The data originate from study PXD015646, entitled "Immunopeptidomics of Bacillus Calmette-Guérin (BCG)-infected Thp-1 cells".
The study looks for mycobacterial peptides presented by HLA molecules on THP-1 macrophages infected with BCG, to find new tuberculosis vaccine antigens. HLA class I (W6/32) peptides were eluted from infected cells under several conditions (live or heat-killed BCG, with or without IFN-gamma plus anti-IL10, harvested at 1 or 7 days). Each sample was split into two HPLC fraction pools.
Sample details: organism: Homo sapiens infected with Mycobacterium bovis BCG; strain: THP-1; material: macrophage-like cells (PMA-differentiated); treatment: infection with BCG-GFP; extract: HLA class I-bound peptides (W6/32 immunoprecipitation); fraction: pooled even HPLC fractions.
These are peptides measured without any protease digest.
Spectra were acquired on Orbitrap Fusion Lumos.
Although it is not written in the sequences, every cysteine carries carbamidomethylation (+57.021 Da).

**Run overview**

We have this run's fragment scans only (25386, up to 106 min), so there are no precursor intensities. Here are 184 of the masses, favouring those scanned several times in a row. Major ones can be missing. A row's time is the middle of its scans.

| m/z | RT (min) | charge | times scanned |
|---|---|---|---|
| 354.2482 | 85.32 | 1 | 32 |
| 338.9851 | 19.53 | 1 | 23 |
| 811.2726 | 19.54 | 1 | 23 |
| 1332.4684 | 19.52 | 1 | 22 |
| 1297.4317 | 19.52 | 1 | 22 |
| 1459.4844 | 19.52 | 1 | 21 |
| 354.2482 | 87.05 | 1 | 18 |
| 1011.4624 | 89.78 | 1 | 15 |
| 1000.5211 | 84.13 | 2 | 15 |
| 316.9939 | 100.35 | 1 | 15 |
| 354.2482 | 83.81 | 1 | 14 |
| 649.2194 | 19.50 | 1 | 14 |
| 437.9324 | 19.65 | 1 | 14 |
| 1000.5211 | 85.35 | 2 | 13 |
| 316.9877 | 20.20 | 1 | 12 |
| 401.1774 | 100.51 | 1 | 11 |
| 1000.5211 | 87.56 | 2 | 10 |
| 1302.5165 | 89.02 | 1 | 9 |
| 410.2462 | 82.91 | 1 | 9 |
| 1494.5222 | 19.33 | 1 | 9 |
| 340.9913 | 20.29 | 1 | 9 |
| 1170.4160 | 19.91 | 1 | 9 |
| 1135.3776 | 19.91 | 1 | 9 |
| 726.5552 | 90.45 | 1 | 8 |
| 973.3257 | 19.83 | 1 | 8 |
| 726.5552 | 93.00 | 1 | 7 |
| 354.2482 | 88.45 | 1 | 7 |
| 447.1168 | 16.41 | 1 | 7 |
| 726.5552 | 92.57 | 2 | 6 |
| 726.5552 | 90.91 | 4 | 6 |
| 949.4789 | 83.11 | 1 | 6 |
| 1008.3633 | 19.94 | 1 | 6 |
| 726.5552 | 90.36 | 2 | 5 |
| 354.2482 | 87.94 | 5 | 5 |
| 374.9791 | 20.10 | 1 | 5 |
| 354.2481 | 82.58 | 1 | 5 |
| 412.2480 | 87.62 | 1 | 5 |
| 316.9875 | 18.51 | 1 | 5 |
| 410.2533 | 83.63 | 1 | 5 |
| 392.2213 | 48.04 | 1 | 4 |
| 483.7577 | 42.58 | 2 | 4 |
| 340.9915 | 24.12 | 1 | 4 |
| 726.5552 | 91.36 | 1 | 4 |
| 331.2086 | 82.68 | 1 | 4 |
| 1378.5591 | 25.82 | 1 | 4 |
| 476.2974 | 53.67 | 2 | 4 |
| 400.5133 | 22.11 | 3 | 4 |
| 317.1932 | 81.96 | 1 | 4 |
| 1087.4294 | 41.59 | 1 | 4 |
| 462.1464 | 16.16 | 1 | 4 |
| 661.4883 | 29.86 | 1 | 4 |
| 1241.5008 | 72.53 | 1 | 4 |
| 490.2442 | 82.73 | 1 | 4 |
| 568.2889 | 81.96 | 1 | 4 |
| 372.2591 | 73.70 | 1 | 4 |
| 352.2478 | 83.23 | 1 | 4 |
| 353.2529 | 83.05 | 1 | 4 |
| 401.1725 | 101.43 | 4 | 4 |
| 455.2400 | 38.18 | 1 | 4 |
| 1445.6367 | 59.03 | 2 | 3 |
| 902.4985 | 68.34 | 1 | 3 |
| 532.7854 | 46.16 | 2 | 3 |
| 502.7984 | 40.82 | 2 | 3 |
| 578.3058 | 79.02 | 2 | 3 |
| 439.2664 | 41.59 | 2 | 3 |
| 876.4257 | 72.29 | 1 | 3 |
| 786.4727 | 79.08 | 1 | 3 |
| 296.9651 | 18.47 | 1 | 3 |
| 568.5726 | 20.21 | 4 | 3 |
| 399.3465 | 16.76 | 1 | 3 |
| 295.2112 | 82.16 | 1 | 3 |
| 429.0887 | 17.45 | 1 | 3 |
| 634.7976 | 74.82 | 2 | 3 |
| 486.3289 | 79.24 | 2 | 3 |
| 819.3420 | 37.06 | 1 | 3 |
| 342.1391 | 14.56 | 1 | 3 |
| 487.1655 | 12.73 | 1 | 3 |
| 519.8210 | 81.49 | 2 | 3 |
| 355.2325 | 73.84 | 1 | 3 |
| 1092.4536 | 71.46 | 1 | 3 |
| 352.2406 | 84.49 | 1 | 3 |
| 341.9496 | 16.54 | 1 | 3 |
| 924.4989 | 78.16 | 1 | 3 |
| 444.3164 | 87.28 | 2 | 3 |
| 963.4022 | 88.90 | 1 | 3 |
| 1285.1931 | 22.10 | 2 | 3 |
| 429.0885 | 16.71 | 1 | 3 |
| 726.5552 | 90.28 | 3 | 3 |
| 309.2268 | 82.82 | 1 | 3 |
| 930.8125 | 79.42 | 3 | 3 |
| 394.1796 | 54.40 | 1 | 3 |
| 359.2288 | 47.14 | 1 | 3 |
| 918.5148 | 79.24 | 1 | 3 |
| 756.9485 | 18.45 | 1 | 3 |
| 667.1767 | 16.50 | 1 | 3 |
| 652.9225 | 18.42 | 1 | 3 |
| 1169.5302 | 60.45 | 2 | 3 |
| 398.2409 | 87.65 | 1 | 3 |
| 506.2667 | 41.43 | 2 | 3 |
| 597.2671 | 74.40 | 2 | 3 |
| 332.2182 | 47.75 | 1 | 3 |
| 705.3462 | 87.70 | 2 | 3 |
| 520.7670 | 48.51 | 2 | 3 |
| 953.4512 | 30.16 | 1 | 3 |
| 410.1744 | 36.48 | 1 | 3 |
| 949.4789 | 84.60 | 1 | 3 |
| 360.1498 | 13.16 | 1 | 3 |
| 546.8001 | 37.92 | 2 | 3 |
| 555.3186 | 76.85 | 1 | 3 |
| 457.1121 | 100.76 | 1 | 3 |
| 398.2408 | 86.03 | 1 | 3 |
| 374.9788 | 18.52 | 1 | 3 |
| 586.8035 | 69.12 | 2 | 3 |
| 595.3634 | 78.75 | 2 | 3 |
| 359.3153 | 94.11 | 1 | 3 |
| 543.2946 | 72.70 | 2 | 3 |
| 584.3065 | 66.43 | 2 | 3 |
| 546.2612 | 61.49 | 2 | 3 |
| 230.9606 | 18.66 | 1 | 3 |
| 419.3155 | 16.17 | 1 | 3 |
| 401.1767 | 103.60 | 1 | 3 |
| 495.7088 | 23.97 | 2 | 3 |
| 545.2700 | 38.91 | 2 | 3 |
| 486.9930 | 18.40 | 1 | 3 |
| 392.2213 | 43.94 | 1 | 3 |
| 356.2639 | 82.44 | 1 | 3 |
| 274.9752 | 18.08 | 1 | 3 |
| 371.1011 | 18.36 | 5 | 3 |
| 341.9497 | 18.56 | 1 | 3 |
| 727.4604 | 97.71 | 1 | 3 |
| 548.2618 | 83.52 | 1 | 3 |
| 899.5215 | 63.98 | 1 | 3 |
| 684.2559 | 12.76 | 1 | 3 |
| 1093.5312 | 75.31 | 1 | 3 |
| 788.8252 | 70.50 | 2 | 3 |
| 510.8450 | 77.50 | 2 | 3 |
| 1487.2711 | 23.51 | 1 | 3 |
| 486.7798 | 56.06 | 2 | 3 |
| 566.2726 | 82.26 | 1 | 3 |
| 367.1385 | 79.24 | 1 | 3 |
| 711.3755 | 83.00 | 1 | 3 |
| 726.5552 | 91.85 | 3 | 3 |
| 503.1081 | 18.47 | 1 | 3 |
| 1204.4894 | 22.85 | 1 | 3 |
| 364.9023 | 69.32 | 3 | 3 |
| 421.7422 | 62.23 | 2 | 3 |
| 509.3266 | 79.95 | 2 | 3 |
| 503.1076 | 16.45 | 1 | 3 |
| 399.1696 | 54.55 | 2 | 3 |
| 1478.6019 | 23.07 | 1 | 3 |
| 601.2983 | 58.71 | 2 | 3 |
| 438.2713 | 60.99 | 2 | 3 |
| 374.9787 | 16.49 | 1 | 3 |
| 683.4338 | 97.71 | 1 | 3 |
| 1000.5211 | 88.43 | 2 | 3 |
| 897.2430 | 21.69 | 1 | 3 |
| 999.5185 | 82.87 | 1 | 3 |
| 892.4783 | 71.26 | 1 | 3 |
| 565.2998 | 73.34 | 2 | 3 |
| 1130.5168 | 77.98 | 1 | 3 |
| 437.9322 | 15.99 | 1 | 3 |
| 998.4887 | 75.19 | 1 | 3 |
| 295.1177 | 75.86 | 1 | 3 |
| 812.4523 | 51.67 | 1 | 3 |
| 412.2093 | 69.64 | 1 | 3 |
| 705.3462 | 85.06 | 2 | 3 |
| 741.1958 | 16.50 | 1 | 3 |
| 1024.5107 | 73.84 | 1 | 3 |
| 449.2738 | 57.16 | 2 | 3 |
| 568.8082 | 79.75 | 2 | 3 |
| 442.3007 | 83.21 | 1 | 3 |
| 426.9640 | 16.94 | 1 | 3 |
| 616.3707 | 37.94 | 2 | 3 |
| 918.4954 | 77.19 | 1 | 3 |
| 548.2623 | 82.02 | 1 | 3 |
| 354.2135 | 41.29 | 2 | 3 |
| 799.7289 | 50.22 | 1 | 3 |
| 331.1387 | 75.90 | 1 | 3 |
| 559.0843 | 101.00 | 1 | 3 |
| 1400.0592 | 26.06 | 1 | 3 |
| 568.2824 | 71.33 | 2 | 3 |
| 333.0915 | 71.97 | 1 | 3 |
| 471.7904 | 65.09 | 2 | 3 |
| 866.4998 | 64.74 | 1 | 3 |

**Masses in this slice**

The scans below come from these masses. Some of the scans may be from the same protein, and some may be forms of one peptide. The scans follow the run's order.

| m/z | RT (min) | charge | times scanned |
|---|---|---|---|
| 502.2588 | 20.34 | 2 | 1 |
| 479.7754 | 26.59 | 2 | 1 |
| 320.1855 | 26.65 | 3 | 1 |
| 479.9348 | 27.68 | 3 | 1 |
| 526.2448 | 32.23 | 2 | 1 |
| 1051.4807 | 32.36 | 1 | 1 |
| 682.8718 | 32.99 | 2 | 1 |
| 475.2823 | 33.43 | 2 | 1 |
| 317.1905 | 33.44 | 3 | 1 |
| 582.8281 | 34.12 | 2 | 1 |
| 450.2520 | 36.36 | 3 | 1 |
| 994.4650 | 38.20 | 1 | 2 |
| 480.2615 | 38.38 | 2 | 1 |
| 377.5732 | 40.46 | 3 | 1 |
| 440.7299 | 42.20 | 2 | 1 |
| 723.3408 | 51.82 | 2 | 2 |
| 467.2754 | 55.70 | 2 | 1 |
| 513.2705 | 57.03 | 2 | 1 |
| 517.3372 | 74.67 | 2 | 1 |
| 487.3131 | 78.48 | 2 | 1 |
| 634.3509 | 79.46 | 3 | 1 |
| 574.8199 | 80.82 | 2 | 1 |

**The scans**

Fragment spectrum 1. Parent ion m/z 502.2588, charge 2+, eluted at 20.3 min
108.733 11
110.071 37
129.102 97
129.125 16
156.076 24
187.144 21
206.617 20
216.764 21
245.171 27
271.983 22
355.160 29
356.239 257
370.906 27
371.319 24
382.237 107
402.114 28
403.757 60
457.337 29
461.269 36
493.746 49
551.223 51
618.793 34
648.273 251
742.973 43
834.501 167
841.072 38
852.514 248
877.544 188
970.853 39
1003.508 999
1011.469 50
Peptide: no reliable match

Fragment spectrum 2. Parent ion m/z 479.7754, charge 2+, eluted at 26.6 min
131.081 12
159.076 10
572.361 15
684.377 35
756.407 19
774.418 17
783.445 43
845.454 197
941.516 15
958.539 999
Peptide: SAVERGRAL (confidence 0.90)
Protein: DENN domain-containing protein 4B (DENND4B, O75064, Homo sapiens)
Explained peaks:
| m/z | ion |
|---|---|
| 131.081 | a2+ |
| 159.076 | b2+ |
| 572.361 | y5+ |
| 684.377 | y6-NH3+ |
| 756.407 | b7+ |
| 783.445 | y7-NH3+ |
| 958.539 | p+ |

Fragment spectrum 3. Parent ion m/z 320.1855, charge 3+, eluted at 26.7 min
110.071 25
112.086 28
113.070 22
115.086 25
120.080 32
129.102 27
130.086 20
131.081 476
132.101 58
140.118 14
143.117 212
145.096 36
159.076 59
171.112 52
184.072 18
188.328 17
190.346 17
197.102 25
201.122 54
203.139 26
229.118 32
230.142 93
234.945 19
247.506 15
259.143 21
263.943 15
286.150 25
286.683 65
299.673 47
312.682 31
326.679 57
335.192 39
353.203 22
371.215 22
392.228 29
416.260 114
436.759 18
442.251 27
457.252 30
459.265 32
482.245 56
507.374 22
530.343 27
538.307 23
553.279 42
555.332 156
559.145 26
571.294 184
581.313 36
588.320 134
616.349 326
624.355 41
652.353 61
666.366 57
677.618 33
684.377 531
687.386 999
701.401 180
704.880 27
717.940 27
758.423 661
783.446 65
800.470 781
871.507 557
Peptide: SAVERGRAL (confidence 0.99)
Protein: DENN domain-containing protein 4B (DENND4B, O75064, Homo sapiens)
Explained peaks:
| m/z | ion |
|---|---|
| 112.086 | Imm-R-NH3 |
| 131.081 | a2+ |
| 132.101 | y1+ |
| 143.117 | internal-AV-CO |
| 159.076 | b2+ |
| 171.112 | internal-AV |
| 201.122 | internal-VE-CO |
| 203.139 | y2+ |
| 229.118 | internal-VE |
| 286.150 | internal-ER |
| 286.683 | y5++ |
| 392.228 | y7-NH3++ |
| 416.260 | y4+ |
| 555.332 | y5-NH3+ |
| 684.377 | y6-NH3+ |
| 701.401 | y6+ |
| 783.446 | y7-NH3+ |
| 800.470 | y7+ |
| 871.507 | y8+ |

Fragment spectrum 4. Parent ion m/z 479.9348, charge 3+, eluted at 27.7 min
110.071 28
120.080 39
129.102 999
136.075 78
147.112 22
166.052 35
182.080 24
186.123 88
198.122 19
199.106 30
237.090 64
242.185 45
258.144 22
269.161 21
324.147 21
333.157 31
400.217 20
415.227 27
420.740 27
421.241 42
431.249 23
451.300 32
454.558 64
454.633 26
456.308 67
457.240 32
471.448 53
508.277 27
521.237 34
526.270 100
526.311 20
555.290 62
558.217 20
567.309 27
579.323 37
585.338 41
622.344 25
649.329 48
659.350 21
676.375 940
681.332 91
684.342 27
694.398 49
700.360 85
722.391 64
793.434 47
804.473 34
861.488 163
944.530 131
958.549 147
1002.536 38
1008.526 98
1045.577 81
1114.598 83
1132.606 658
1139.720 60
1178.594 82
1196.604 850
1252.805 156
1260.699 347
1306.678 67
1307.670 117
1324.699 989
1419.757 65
Peptide: IKSTM(ox)GKPQRLY (confidence 0.99)
Protein: Large ribosomal subunit protein uL1 (RPL10A, P62906, Homo sapiens)
Explained peaks:
| m/z | ion |
|---|---|
| 136.075 | Imm-Y |
| 182.080 | y1+ |
| 186.123 | internal-GK |
| 242.185 | b2+ |
| 333.157 | internal-M(ox)GK |
| 431.249 | y7++ |
| 555.290 | y9++ |
| 579.323 | y4+ |
| 659.350 | y5-NH3+ |
| 676.375 | y5+ |
| 804.473 | y6+ |
| 861.488 | y7+ |
| 944.530 | y8-CH4SO+ |
| 1008.526 | y8+ |
| 1045.577 | y9-CH4SO+ |
| 1132.606 | y10-CH4SO+ |
| 1178.594 | y10-H2O+ |
| 1196.604 | y10+ |
| 1260.699 | y11-CH4SO+ |
| 1306.678 | y11-H2O+ |
| 1307.670 | y11-NH3+ |
| 1324.699 | y11+ |

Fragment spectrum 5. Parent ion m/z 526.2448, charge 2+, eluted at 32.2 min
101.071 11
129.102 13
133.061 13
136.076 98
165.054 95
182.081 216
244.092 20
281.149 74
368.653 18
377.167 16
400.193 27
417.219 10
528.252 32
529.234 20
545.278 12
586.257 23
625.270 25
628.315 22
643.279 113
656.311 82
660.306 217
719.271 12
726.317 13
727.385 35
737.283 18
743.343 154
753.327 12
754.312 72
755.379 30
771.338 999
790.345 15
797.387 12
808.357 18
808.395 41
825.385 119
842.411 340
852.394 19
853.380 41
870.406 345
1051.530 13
Peptide: DQREGGQVY (confidence 0.99)
Protein: Proteasome subunit beta type-9 (PSMB9, P28065, Homo sapiens)
Explained peaks:
| m/z | ion |
|---|---|
| 101.071 | Imm-Q |
| 136.076 | Imm-Y |
| 182.081 | y1+ |
| 244.092 | b2+ |
| 281.149 | y2+ |
| 377.167 | b7-H2O++ |
| 400.193 | b3+ |
| 529.234 | b4+ |
| 586.257 | b5+ |
| 625.270 | b6-H2O+ |
| 643.279 | b6+ |
| 743.343 | a7+ |
| 753.327 | b7-H2O+ |
| 754.312 | b7-NH3+ |
| 771.338 | b7+ |
| 808.395 | y7+ |
| 842.411 | a8+ |
| 852.394 | b8-H2O+ |
| 853.380 | b8-NH3+ |
| 870.406 | b8+ |

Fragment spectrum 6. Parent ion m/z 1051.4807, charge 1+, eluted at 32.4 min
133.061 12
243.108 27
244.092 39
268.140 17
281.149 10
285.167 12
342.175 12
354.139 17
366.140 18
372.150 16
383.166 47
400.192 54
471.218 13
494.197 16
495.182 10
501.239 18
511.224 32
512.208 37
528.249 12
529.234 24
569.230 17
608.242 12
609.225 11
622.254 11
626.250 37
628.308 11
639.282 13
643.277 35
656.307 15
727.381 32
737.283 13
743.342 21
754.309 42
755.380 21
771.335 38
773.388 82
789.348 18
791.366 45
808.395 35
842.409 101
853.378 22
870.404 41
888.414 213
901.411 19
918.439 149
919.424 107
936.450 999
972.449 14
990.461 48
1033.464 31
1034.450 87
Same neutral mass as scan 5, at another charge and at about the same time. Shared peaks include scan 5's b2+, b3+, b4+, b6+, b7+, b8+, y2+ and y7+.
Peptide: DQREGGQVY (confidence 0.99)
Protein: Proteasome subunit beta type-9 (PSMB9, P28065, Homo sapiens)
Explained peaks:
| m/z | ion |
|---|---|
| 243.108 | internal-GGQ |
| 244.092 | b2+ |
| 281.149 | y2+ |
| 285.167 | internal-QR |
| 342.175 | internal-GGQV |
| 372.150 | internal-EGGQ |
| 400.192 | b3+ |
| 501.239 | a4+ |
| 511.224 | b4-H2O+ |
| 512.208 | b4-NH3+ |
| 529.234 | b4+ |
| 569.230 | b5-NH3+ |
| 626.250 | b6-NH3+ |
| 643.277 | b6+ |
| 743.342 | a7+ |
| 754.309 | b7-NH3+ |
| 771.335 | b7+ |
| 791.366 | y7-NH3+ |
| 808.395 | y7+ |
| 842.409 | a8+ |
| 853.378 | b8-NH3+ |
| 870.404 | b8+ |
| 918.439 | y8-H2O+ |
| 919.424 | y8-NH3+ |
| 936.450 | y8+ |
| 1033.464 | p-H2O+ |
| 1034.450 | p-NH3+ |

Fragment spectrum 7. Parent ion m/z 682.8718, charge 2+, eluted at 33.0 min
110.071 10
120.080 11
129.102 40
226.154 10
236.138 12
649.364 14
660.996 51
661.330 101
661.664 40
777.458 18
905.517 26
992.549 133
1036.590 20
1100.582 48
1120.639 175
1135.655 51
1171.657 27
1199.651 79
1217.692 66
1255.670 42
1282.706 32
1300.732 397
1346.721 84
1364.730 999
Peptide: M(ox)PKSQKLRDVF (confidence 0.99)
Protein: 1-phosphatidylinositol 4,5-bisphosphate phosphodiesterase beta-2 (PLCB2, Q00722, Homo sapiens)
Explained peaks:
| m/z | ion |
|---|---|
| 120.080 | Imm-F |
| 649.364 | y5+ |
| 777.458 | y6+ |
| 905.517 | y7+ |
| 992.549 | y8+ |
| 1036.590 | b9-CH4SO+ |
| 1100.582 | b9+ |
| 1120.639 | y9+ |
| 1135.655 | b10-CH4SO+ |
| 1171.657 | a10+ |
| 1199.651 | b10+ |
| 1217.692 | y10+ |
| 1364.730 | p+ |

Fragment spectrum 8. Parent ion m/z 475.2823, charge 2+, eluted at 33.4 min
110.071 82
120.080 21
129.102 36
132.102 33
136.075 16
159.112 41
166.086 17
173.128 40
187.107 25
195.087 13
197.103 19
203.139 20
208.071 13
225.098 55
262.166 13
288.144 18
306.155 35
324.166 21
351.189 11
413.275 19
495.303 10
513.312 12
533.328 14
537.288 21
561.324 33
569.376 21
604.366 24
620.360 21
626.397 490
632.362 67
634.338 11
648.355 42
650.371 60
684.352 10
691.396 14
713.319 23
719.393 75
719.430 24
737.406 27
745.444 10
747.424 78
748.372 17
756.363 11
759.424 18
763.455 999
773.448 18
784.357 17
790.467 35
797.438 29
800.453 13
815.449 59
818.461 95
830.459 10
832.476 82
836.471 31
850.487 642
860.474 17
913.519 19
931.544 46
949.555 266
Peptide: VSHGRPLAL (confidence 0.99)
Protein: Peroxisomal acyl-coenzyme A oxidase 3 (ACOX3, O15254, Homo sapiens)
Explained peaks:
| m/z | ion |
|---|---|
| 110.071 | Imm-H |
| 132.102 | y1+ |
| 159.112 | a2+ |
| 187.107 | b2+ |
| 195.087 | internal-HG |
| 197.103 | internal-SH-CO |
| 203.139 | y2+ |
| 225.098 | internal-SH |
| 306.155 | b3-H2O+ |
| 324.166 | b3+ |
| 351.189 | internal-HGR |
| 413.275 | y4+ |
| 537.288 | b5+ |
| 569.376 | y5+ |
| 626.397 | y6+ |
| 634.338 | b6+ |
| 719.430 | a7+ |
| 747.424 | b7+ |
| 763.455 | y7+ |
| 790.467 | a8+ |
| 800.453 | b8-H2O+ |
| 818.461 | b8+ |
| 832.476 | y8-H2O+ |
| 850.487 | y8+ |
| 949.555 | p+ |

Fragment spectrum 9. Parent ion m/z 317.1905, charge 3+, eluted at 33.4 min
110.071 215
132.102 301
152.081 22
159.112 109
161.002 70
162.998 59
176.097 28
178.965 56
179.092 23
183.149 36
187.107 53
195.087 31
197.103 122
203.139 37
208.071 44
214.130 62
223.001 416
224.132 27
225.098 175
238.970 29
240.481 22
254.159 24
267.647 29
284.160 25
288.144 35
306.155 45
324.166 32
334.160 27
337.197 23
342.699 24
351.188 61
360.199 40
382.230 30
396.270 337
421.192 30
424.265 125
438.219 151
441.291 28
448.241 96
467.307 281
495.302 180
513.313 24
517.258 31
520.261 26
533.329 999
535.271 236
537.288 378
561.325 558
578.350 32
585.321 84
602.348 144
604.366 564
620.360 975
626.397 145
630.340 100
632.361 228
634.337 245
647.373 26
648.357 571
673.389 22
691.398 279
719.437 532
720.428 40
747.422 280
Same neutral mass as scan 8, in a different charge state and at about the same time. Shared peaks include that scan's b2+, b3+, b5+, b6+, b7+, y1+, y2+ and y6+.
Peptide: VSHGRPLAL (confidence 0.99)
Protein: Peroxisomal acyl-coenzyme A oxidase 3 (ACOX3, O15254, Homo sapiens)
Explained peaks:
| m/z | ion |
|---|---|
| 110.071 | Imm-H |
| 132.102 | y1+ |
| 159.112 | a2+ |
| 187.107 | b2+ |
| 203.139 | y2+ |
| 306.155 | b3-H2O+ |
| 324.166 | b3+ |
| 382.230 | y7++ |
| 520.261 | b5-NH3+ |
| 537.288 | b5+ |
| 626.397 | y6+ |
| 634.337 | b6+ |
| 747.422 | b7+ |

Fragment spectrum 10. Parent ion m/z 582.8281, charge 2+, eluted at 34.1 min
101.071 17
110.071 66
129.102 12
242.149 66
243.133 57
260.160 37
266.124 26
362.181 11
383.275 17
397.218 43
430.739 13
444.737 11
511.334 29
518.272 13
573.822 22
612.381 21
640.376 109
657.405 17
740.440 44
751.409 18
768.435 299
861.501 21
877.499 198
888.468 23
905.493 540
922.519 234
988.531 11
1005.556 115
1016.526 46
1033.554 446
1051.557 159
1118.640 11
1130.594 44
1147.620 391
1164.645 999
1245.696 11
Peptide: RLLQEQHQL (confidence 0.99)
Protein: E3 ubiquitin-protein ligase RNF213 (RNF213, Q63HN8, Homo sapiens)
Explained peaks:
| m/z | ion |
|---|---|
| 101.071 | Imm-Q |
| 110.071 | Imm-H |
| 242.149 | y2-H2O+ |
| 243.133 | y2-NH3+ |
| 260.160 | y2+ |
| 266.124 | internal-QH |
| 383.275 | b3+ |
| 397.218 | y3+ |
| 444.737 | b7-NH3++ |
| 511.334 | b4+ |
| 573.822 | p-H2O++ |
| 612.381 | a5+ |
| 640.376 | b5+ |
| 740.440 | a6+ |
| 751.409 | b6-NH3+ |
| 768.435 | b6+ |
| 877.499 | a7+ |
| 888.468 | b7-NH3+ |
| 905.493 | b7+ |
| 1005.556 | a8+ |
| 1016.526 | b8-NH3+ |
| 1033.554 | b8+ |
| 1164.645 | p+ |

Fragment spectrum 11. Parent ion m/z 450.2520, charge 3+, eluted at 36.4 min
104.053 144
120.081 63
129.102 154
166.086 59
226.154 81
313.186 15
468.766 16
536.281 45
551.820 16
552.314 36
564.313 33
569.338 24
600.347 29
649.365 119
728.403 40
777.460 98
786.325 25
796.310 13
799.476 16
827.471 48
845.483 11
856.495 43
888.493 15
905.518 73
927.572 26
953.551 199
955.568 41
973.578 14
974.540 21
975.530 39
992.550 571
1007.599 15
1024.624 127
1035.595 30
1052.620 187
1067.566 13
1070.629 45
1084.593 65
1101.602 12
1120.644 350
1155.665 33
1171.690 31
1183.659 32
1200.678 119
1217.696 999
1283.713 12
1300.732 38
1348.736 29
Compared with scan 7, this peptide measures about 15.99 Da lighter. Recurring here: that scan's y5+, y6+, y7+, y8+, y9+ and y10+. Shifted by that mass: scan 7's b9+ to 1084.593, b10+ to 1183.659.
Peptide: MPKSQKLRDVF (confidence 0.99)
Protein: 1-phosphatidylinositol 4,5-bisphosphate phosphodiesterase beta-2 (PLCB2, Q00722, Homo sapiens)
Explained peaks:
| m/z | ion |
|---|---|
| 104.053 | Imm-M |
| 120.081 | Imm-F |
| 166.086 | y1+ |
| 226.154 | internal-PK |
| 313.186 | internal-PKS |
| 536.281 | y4+ |
| 551.820 | y9-H2O++ |
| 552.314 | y9-NH3++ |
| 569.338 | internal-PKSQK |
| 600.347 | y10-H2O++ |
| 649.365 | y5+ |
| 777.460 | y6+ |
| 888.493 | y7-NH3+ |
| 905.518 | y7+ |
| 974.540 | y8-H2O+ |
| 975.530 | y8-NH3+ |
| 992.550 | y8+ |
| 1067.566 | b9-NH3+ |
| 1084.593 | b9+ |
| 1120.644 | y9+ |
| 1155.665 | a10+ |
| 1183.659 | b10+ |
| 1200.678 | y10-NH3+ |
| 1217.696 | y10+ |
| 1348.736 | p+ |

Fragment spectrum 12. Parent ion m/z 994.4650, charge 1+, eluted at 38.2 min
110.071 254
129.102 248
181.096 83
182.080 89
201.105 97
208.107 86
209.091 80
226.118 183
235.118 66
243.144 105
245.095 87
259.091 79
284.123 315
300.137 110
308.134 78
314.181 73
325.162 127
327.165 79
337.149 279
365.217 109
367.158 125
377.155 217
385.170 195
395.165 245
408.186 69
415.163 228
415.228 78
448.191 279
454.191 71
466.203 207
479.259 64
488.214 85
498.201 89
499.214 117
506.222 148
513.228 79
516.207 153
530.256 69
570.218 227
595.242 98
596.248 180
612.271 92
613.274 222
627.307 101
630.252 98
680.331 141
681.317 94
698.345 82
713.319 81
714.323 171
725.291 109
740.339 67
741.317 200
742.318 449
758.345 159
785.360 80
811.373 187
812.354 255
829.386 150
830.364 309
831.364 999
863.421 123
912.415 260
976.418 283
Peptide: MPADTNKAF (confidence 0.99)
Protein: ER membrane protein complex subunit 3 (EMC3, Q9P0I2, Homo sapiens)
Explained peaks:
| m/z | ion |
|---|---|
| 201.105 | a2+ |
| 284.123 | internal-PAD |
| 300.137 | b3+ |
| 314.181 | internal-NKA |
| 365.217 | y3+ |
| 385.170 | internal-PADT |
| 415.163 | b4+ |
| 415.228 | internal-TNKA |
| 479.259 | y4+ |
| 488.214 | a5+ |
| 498.201 | b5-H2O+ |
| 499.214 | internal-PADTN |
| 516.207 | b5+ |
| 627.307 | internal-PADTNK |
| 630.252 | b6+ |
| 740.339 | b7-H2O+ |
| 741.317 | b7-NH3+ |
| 758.345 | b7+ |
| 811.373 | b8-H2O+ |
| 812.354 | b8-NH3+ |
| 829.386 | b8+ |
| 863.421 | y8+ |

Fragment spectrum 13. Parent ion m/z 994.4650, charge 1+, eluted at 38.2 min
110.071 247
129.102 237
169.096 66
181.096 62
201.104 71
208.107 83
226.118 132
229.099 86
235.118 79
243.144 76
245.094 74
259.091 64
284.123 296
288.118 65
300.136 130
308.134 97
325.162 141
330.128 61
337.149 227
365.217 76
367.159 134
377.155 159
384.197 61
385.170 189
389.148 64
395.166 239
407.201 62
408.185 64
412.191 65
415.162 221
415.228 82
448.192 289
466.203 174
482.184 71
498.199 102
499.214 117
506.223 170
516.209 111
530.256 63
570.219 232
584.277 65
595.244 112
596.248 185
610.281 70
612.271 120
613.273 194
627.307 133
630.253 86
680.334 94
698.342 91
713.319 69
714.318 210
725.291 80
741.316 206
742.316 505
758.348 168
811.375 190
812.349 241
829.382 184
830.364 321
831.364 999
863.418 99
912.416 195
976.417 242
The same precursor as scan 12 and at about the same time. Shared peaks include scan 12's b3+, b4+, b5+, b6+, b7+, b8+, y3+ and y8+.
Peptide: MPADTNKAF (confidence 0.99)
Protein: ER membrane protein complex subunit 3 (EMC3, Q9P0I2, Homo sapiens)
Explained peaks:
| m/z | ion |
|---|---|
| 201.104 | a2+ |
| 229.099 | b2+ |
| 300.136 | b3+ |
| 365.217 | y3+ |
| 415.162 | b4+ |
| 498.199 | b5-H2O+ |
| 516.209 | b5+ |
| 630.253 | b6+ |
| 741.316 | b7-NH3+ |
| 758.348 | b7+ |
| 811.375 | b8-H2O+ |
| 812.349 | b8-NH3+ |
| 829.382 | b8+ |
| 863.418 | y8+ |

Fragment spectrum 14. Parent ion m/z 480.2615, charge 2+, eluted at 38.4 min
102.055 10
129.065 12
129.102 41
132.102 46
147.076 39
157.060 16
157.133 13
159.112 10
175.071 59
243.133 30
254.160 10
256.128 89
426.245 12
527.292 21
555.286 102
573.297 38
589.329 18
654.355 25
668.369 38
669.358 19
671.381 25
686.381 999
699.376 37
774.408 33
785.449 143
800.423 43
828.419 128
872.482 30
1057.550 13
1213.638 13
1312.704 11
Peptide: SSVPRTAEL (confidence 0.99)
Protein: Myeloid differentiation primary response protein MyD88 (MYD88, Q99836, Homo sapiens)
Explained peaks:
| m/z | ion |
|---|---|
| 102.055 | Imm-E |
| 132.102 | y1+ |
| 147.076 | a2+ |
| 157.060 | b2-H2O+ |
| 175.071 | b2+ |
| 243.133 | y2-H2O+ |
| 254.160 | internal-PR |
| 256.128 | b3-H2O+ |
| 426.245 | internal-PRTA |
| 527.292 | b5+ |
| 555.286 | internal-PRTAE |
| 589.329 | y5+ |
| 668.369 | y6-H2O+ |
| 669.358 | y6-NH3+ |
| 671.381 | a7+ |
| 686.381 | y6+ |
| 699.376 | b7+ |
| 785.449 | y7+ |
| 800.423 | a8+ |
| 828.419 | b8+ |
| 872.482 | y8+ |

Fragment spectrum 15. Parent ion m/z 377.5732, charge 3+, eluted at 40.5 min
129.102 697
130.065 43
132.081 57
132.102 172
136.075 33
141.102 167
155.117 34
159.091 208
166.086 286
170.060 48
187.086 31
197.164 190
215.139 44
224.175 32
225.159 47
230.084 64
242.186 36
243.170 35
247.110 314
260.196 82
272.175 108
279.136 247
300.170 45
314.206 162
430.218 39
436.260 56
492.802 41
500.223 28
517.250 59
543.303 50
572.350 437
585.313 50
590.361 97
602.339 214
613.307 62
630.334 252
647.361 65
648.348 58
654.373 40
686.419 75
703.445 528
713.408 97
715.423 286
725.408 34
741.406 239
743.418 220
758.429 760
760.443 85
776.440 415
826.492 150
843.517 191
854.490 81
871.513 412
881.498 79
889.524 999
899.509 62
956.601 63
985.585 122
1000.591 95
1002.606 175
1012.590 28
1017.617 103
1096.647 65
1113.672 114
Peptide: KLWSRSLKL (confidence 0.99)
Protein: Disco-interacting protein 2 homolog A (DIP2A, Q14689, Homo sapiens) (or a close relative)
Explained peaks:
| m/z | ion |
|---|---|
| 132.102 | y1+ |
| 159.091 | Imm-W |
| 224.175 | b2-H2O+ |
| 225.159 | b2-NH3+ |
| 242.186 | b2+ |
| 243.170 | y2-NH3+ |
| 260.196 | y2+ |
| 272.175 | internal-LW-CO |
| 300.170 | internal-LW |
| 430.218 | internal-WSR |
| 436.260 | b7++ |
| 492.802 | y8-H2O++ |
| 517.250 | internal-WSRS |
| 543.303 | internal-LWSR |
| 654.373 | b5-NH3+ |
| 686.419 | y6-NH3+ |
| 703.445 | y6+ |
| 741.406 | b6-NH3+ |
| 758.429 | b6+ |
| 843.517 | a7+ |
| 854.490 | b7-NH3+ |
| 871.513 | b7+ |
| 889.524 | y7+ |
| 985.585 | y8-NH3+ |
| 1002.606 | y8+ |

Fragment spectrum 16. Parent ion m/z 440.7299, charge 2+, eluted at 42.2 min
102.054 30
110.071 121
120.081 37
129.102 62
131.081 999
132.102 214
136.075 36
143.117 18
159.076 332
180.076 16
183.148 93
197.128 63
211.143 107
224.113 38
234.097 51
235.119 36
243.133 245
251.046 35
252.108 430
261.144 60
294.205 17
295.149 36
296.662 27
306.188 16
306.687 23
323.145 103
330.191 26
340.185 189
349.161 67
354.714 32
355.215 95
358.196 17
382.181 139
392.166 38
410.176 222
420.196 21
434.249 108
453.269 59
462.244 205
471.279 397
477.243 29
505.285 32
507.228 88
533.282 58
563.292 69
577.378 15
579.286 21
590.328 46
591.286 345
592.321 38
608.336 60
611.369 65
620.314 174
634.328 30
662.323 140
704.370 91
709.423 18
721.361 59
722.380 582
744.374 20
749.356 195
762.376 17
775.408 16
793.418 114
Peptide: SAGGHPLEL (confidence 0.99)
Protein: DENN domain-containing protein 4B (DENND4B, O75064, Homo sapiens)
Explained peaks:
| m/z | ion |
|---|---|
| 102.054 | Imm-E |
| 110.071 | Imm-H |
| 131.081 | a2+ |
| 132.102 | y1+ |
| 159.076 | b2+ |
| 183.148 | internal-PL-CO |
| 211.143 | internal-PL |
| 235.119 | internal-HP |
| 243.133 | y2-H2O+ |
| 252.108 | internal-GGH |
| 261.144 | y2+ |
| 323.145 | internal-AGGH |
| 340.185 | internal-PLE |
| 349.161 | internal-GGHP |
| 382.181 | a5+ |
| 392.166 | b5-H2O+ |
| 410.176 | b5+ |
| 453.269 | y4-H2O+ |
| 471.279 | y4+ |
| 477.243 | internal-HPLE |
| 507.228 | b6+ |
| 590.328 | y5-H2O+ |
| 592.321 | a7+ |
| 608.336 | y5+ |
| 620.314 | b7+ |
| 704.370 | y7-H2O+ |
| 721.361 | a8+ |
| 722.380 | y7+ |
| 749.356 | b8+ |
| 775.408 | y8-H2O+ |
| 793.418 | y8+ |

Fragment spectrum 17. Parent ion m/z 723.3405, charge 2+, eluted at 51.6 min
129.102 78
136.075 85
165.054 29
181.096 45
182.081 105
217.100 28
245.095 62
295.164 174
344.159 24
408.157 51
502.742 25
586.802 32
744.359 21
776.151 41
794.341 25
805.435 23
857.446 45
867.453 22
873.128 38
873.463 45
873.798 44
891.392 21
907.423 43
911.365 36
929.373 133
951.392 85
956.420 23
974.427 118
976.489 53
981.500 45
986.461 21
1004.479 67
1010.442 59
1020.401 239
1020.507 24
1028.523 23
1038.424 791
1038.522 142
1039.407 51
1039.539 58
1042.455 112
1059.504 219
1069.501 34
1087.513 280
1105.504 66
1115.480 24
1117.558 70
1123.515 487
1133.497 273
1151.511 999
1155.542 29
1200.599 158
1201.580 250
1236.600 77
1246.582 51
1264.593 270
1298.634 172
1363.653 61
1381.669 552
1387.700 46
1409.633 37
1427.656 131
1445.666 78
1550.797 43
Peptide: M(ox)PYGSRENSLLY (confidence 0.99)
Protein: Dipeptidyl peptidase 9 (DPP9, Q86TI2, Homo sapiens)
Explained peaks:
| m/z | ion |
|---|---|
| 136.075 | Imm-Y |
| 181.096 | b2-CH4SO+ |
| 182.081 | y1+ |
| 217.100 | a2+ |
| 245.095 | b2+ |
| 295.164 | y2+ |
| 344.159 | b3-CH4SO+ |
| 408.157 | b3+ |
| 951.392 | b8+ |
| 974.427 | b9-CH4SO+ |
| 981.500 | y8+ |
| 1020.507 | y9-H2O+ |
| 1038.424 | b9+ |
| 1038.522 | y9+ |
| 1087.513 | b10-CH4SO+ |
| 1123.515 | a10+ |
| 1133.497 | b10-H2O+ |
| 1151.511 | b10+ |
| 1200.599 | b11-CH4SO+ |
| 1201.580 | y10+ |
| 1236.600 | a11+ |
| 1246.582 | b11-H2O+ |
| 1264.593 | b11+ |
| 1298.634 | y11+ |
| 1445.666 | p+ |

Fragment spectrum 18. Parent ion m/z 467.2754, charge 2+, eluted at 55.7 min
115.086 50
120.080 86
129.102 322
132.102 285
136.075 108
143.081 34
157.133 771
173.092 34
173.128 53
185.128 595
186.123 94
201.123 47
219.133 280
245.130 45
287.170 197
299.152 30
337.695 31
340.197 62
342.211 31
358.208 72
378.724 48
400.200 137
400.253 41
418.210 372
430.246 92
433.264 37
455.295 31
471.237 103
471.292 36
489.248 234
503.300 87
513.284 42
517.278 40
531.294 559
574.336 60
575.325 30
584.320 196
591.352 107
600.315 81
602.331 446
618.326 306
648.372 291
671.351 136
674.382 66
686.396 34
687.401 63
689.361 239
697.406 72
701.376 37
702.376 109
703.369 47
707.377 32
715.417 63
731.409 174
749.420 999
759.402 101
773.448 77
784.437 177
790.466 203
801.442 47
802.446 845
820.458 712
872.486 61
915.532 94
Peptide: IATGKMLSL (confidence 0.95)
Protein: Pro-cathepsin H (CTSH, P09668, Homo sapiens)
Explained peaks:
| m/z | ion |
|---|---|
| 132.102 | y1+ |
| 157.133 | a2+ |
| 173.092 | internal-AT |
| 185.128 | b2+ |
| 186.123 | internal-GK |
| 201.123 | y2-H2O+ |
| 219.133 | y2+ |
| 245.130 | internal-ML |
| 287.170 | internal-TGK |
| 358.208 | b7++ |
| 418.210 | internal-TGKM |
| 430.246 | internal-GKML |
| 471.292 | b5+ |
| 574.336 | a6+ |
| 584.320 | b6-H2O+ |
| 591.352 | y5+ |
| 602.331 | b6+ |
| 648.372 | y6+ |
| 697.406 | b7-H2O+ |
| 715.417 | b7+ |
| 731.409 | y7-H2O+ |
| 749.420 | y7+ |
| 784.437 | b8-H2O+ |
| 802.446 | b8+ |
| 820.458 | y8+ |

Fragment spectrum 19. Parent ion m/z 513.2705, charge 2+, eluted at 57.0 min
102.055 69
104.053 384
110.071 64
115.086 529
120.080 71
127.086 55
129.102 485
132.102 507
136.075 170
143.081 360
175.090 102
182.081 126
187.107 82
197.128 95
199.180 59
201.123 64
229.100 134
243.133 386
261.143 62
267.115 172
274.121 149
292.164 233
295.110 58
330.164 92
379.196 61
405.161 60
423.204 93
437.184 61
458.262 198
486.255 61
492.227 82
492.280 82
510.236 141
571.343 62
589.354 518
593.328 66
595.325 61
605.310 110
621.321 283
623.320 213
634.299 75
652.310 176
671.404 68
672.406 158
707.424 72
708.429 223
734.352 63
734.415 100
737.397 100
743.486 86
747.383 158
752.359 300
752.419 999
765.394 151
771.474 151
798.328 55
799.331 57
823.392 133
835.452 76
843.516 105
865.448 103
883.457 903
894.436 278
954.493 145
Peptide: AAMYKSLEL (confidence 0.99)
Protein: Cytoplasmic FMR1-interacting protein 1 (CYFIP1, Q7L576, Homo sapiens)
Explained peaks:
| m/z | ion |
|---|---|
| 102.055 | Imm-E |
| 104.053 | Imm-M |
| 115.086 | a2+ |
| 132.102 | y1+ |
| 136.075 | Imm-Y |
| 143.081 | b2+ |
| 201.123 | internal-SL |
| 243.133 | y2-H2O+ |
| 261.143 | y2+ |
| 267.115 | internal-MY-CO |
| 274.121 | b3+ |
| 292.164 | internal-YK |
| 295.110 | internal-MY |
| 330.164 | internal-SLE |
| 379.196 | internal-YKS |
| 423.204 | internal-MYK |
| 437.184 | b4+ |
| 458.262 | internal-KSLE |
| 492.280 | internal-YKSL |
| 510.236 | internal-MYKS |
| 571.343 | y5-H2O+ |
| 589.354 | y5+ |
| 634.299 | b6-H2O+ |
| 652.310 | b6+ |
| 737.397 | a7+ |
| 747.383 | b7-H2O+ |
| 752.419 | y6+ |
| 765.394 | b7+ |
| 865.448 | y7-H2O+ |
| 883.457 | y7+ |
| 894.436 | b8+ |
| 954.493 | y8+ |

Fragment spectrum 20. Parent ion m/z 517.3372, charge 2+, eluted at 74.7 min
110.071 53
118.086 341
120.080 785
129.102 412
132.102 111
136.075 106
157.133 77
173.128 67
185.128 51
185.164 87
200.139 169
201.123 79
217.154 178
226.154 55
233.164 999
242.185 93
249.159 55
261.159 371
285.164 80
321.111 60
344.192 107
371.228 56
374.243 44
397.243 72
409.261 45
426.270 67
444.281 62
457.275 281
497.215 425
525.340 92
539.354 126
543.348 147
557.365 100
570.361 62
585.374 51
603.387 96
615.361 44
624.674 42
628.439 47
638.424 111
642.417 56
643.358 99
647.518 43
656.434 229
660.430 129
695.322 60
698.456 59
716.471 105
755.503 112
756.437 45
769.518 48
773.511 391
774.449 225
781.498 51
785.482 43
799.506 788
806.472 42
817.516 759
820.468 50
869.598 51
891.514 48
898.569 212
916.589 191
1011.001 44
Peptide: FLLKTLTVV (confidence 0.99)
Protein: 1-phosphatidylinositol 4,5-bisphosphate phosphodiesterase beta-2 (PLCB2, Q00722, Homo sapiens)
Explained peaks:
| m/z | ion |
|---|---|
| 118.086 | y1+ |
| 120.080 | Imm-F |
| 173.128 | internal-TV-CO |
| 201.123 | internal-TV |
| 217.154 | y2+ |
| 233.164 | a2+ |
| 242.185 | internal-LK |
| 261.159 | b2+ |
| 374.243 | b3+ |
| 409.261 | b7++ |
| 444.281 | internal-KTLT |
| 585.374 | b5-H2O+ |
| 603.387 | b5+ |
| 642.417 | y6-H2O+ |
| 660.430 | y6+ |
| 698.456 | b6-H2O+ |
| 716.471 | b6+ |
| 755.503 | y7-H2O+ |
| 773.511 | y7+ |
| 799.506 | b7-H2O+ |
| 817.516 | b7+ |
| 898.569 | b8-H2O+ |
| 916.589 | b8+ |

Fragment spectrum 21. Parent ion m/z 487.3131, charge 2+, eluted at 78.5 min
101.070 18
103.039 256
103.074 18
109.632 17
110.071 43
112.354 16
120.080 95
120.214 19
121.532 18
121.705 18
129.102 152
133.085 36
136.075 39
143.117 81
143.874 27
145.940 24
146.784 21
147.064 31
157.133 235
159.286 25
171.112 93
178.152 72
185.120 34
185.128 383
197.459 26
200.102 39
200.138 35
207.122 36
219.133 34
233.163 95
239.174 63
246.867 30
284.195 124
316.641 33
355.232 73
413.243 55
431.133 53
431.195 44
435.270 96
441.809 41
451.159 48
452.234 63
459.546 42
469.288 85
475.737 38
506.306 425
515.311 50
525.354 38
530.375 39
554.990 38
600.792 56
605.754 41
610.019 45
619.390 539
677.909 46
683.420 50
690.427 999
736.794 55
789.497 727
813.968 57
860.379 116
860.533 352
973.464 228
Peptide: LAVAIALRF (confidence 0.99)
Protein: Peroxisomal acyl-coenzyme A oxidase 3 (ACOX3, O15254, Homo sapiens)
Explained peaks:
| m/z | ion |
|---|---|
| 120.080 | Imm-F |
| 143.117 | internal-AV-CO |
| 157.133 | a2+ |
| 171.112 | internal-AV |
| 185.128 | b2+ |
| 284.195 | b3+ |
| 355.232 | b4+ |
| 435.270 | y3+ |
| 506.306 | y4+ |
| 619.390 | y5+ |
| 690.427 | y6+ |
| 789.497 | y7+ |
| 860.533 | y8+ |

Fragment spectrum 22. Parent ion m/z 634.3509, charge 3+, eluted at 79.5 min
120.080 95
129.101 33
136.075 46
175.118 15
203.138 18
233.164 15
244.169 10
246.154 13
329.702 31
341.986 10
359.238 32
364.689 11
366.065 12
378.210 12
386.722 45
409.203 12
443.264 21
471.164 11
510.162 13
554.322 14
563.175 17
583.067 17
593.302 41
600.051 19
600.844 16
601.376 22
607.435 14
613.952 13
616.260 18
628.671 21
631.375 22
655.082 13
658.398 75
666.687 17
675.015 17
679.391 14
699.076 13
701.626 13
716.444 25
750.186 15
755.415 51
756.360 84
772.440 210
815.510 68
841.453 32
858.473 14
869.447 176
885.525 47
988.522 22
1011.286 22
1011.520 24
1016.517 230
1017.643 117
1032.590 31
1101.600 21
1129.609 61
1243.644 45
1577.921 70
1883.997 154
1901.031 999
Peptide: (pyro)-QPDLRYLFLNGNKLAR (confidence 0.99)
Protein: Leucine-rich alpha-2-glycoprotein (LRG1, P02750, Homo sapiens)
Explained peaks:
| m/z | ion |
|---|---|
| 120.080 | Imm-F |
| 136.075 | Imm-Y |
| 175.118 | y1+ |
| 244.169 | y4++ |
| 246.154 | y2+ |
| 329.702 | y6++ |
| 359.238 | y3+ |
| 378.210 | y7-NH3++ |
| 386.722 | y7++ |
| 443.264 | y8++ |
| 593.302 | b5+ |
| 601.376 | y5+ |
| 628.671 | p-NH3+++ |
| 658.398 | y6+ |
| 755.415 | y7-NH3+ |
| 756.360 | b6+ |
| 772.440 | y7+ |
| 841.453 | a7+ |
| 869.447 | b7+ |
| 885.525 | y8+ |
| 988.522 | a8+ |
| 1016.517 | b8+ |
| 1032.590 | y9+ |
| 1101.600 | a9+ |
| 1129.609 | b9+ |
| 1243.644 | b10+ |
| 1577.921 | y13+ |
| 1901.031 | p+ |

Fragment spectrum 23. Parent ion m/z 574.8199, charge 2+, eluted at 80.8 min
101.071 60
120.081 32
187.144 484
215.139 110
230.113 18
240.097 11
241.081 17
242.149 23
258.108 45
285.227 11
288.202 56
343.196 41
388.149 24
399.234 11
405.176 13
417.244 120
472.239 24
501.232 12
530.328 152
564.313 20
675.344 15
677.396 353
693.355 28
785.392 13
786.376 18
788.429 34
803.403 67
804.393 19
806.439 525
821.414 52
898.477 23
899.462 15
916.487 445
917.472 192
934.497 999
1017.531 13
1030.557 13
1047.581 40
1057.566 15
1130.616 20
Peptide: TLQEFLERI (confidence 0.99)
Protein: SAM domain-containing protein SAMSN-1 (SAMSN1, Q9NSI8, Homo sapiens)
Explained peaks:
| m/z | ion |
|---|---|
| 101.071 | Imm-Q |
| 120.081 | Imm-F |
| 187.144 | a2+ |
| 215.139 | b2+ |
| 230.113 | internal-QE-CO |
| 240.097 | internal-QE-H2O |
| 242.149 | internal-LQ |
| 258.108 | internal-QE |
| 288.202 | y2+ |
| 343.196 | b3+ |
| 399.234 | y3-H2O+ |
| 405.176 | internal-QEF |
| 417.244 | y3+ |
| 472.239 | b4+ |
| 530.328 | y4+ |
| 677.396 | y5+ |
| 788.429 | y6-H2O+ |
| 806.439 | y6+ |
| 916.487 | y7-H2O+ |
| 917.472 | y7-NH3+ |
| 934.497 | y7+ |
| 1017.531 | b8+ |
| 1030.557 | y8-NH3+ |
| 1047.581 | y8+ |

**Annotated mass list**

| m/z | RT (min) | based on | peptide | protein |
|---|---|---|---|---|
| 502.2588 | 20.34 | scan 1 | unlabelled | - |
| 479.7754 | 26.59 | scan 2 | SAVERGRAL | DENND4B |
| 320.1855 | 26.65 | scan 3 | SAVERGRAL | DENND4B |
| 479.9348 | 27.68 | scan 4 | IKSTM(ox)GKPQRLY | RPL10A |
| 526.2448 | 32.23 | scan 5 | DQREGGQVY | PSMB9 |
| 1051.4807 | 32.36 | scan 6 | DQREGGQVY | PSMB9 |
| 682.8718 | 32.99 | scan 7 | M(ox)PKSQKLRDVF | PLCB2 |
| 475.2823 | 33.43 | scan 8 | VSHGRPLAL | ACOX3 |
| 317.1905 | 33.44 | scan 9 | VSHGRPLAL | ACOX3 |
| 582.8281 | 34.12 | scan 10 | RLLQEQHQL | RNF213 |
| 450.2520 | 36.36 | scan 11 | MPKSQKLRDVF | PLCB2 |
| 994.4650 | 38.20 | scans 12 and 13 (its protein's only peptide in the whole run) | MPADTNKAF | EMC3 (rests on one peptide) |
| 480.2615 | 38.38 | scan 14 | SSVPRTAEL | MYD88 |
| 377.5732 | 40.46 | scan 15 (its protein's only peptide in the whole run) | KLWSRSLKL | DIP2A (or a close relative) (rests on one peptide) |
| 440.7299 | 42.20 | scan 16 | SAGGHPLEL | DENND4B |
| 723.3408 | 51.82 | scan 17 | M(ox)PYGSRENSLLY | DPP9 |
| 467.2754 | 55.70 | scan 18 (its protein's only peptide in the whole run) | IATGKMLSL | CTSH (rests on one peptide) |
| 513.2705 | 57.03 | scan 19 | AAMYKSLEL | CYFIP1 |
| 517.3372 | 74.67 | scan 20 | FLLKTLTVV | PLCB2 |
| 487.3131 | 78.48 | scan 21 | LAVAIALRF | ACOX3 |
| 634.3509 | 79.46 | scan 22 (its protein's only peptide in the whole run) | (pyro)-QPDLRYLFLNGNKLAR | LRG1 (rests on one peptide) |
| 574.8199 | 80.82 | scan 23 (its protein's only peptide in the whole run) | TLQEFLERI | SAMSN1 (rests on one peptide) |

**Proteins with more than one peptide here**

- Scans 2, 3 and 16: 2 peptides of DENN domain-containing protein 4B (DENND4B, O75064, Homo sapiens). These scans cover residues 71-79 and 299-307 of its 1496 residues.
- Scans 7, 11 and 20: 2 peptides of 1-phosphatidylinositol 4,5-bisphosphate phosphodiesterase beta-2 (PLCB2, Q00722, Homo sapiens). These scans cover residues 75-85 and 94-102 of its 1185 residues.
- Scans 8, 9 and 21: 2 peptides of Peroxisomal acyl-coenzyme A oxidase 3 (ACOX3, O15254, Homo sapiens). These scans cover residues 321-329 and 552-560 of its 700 residues.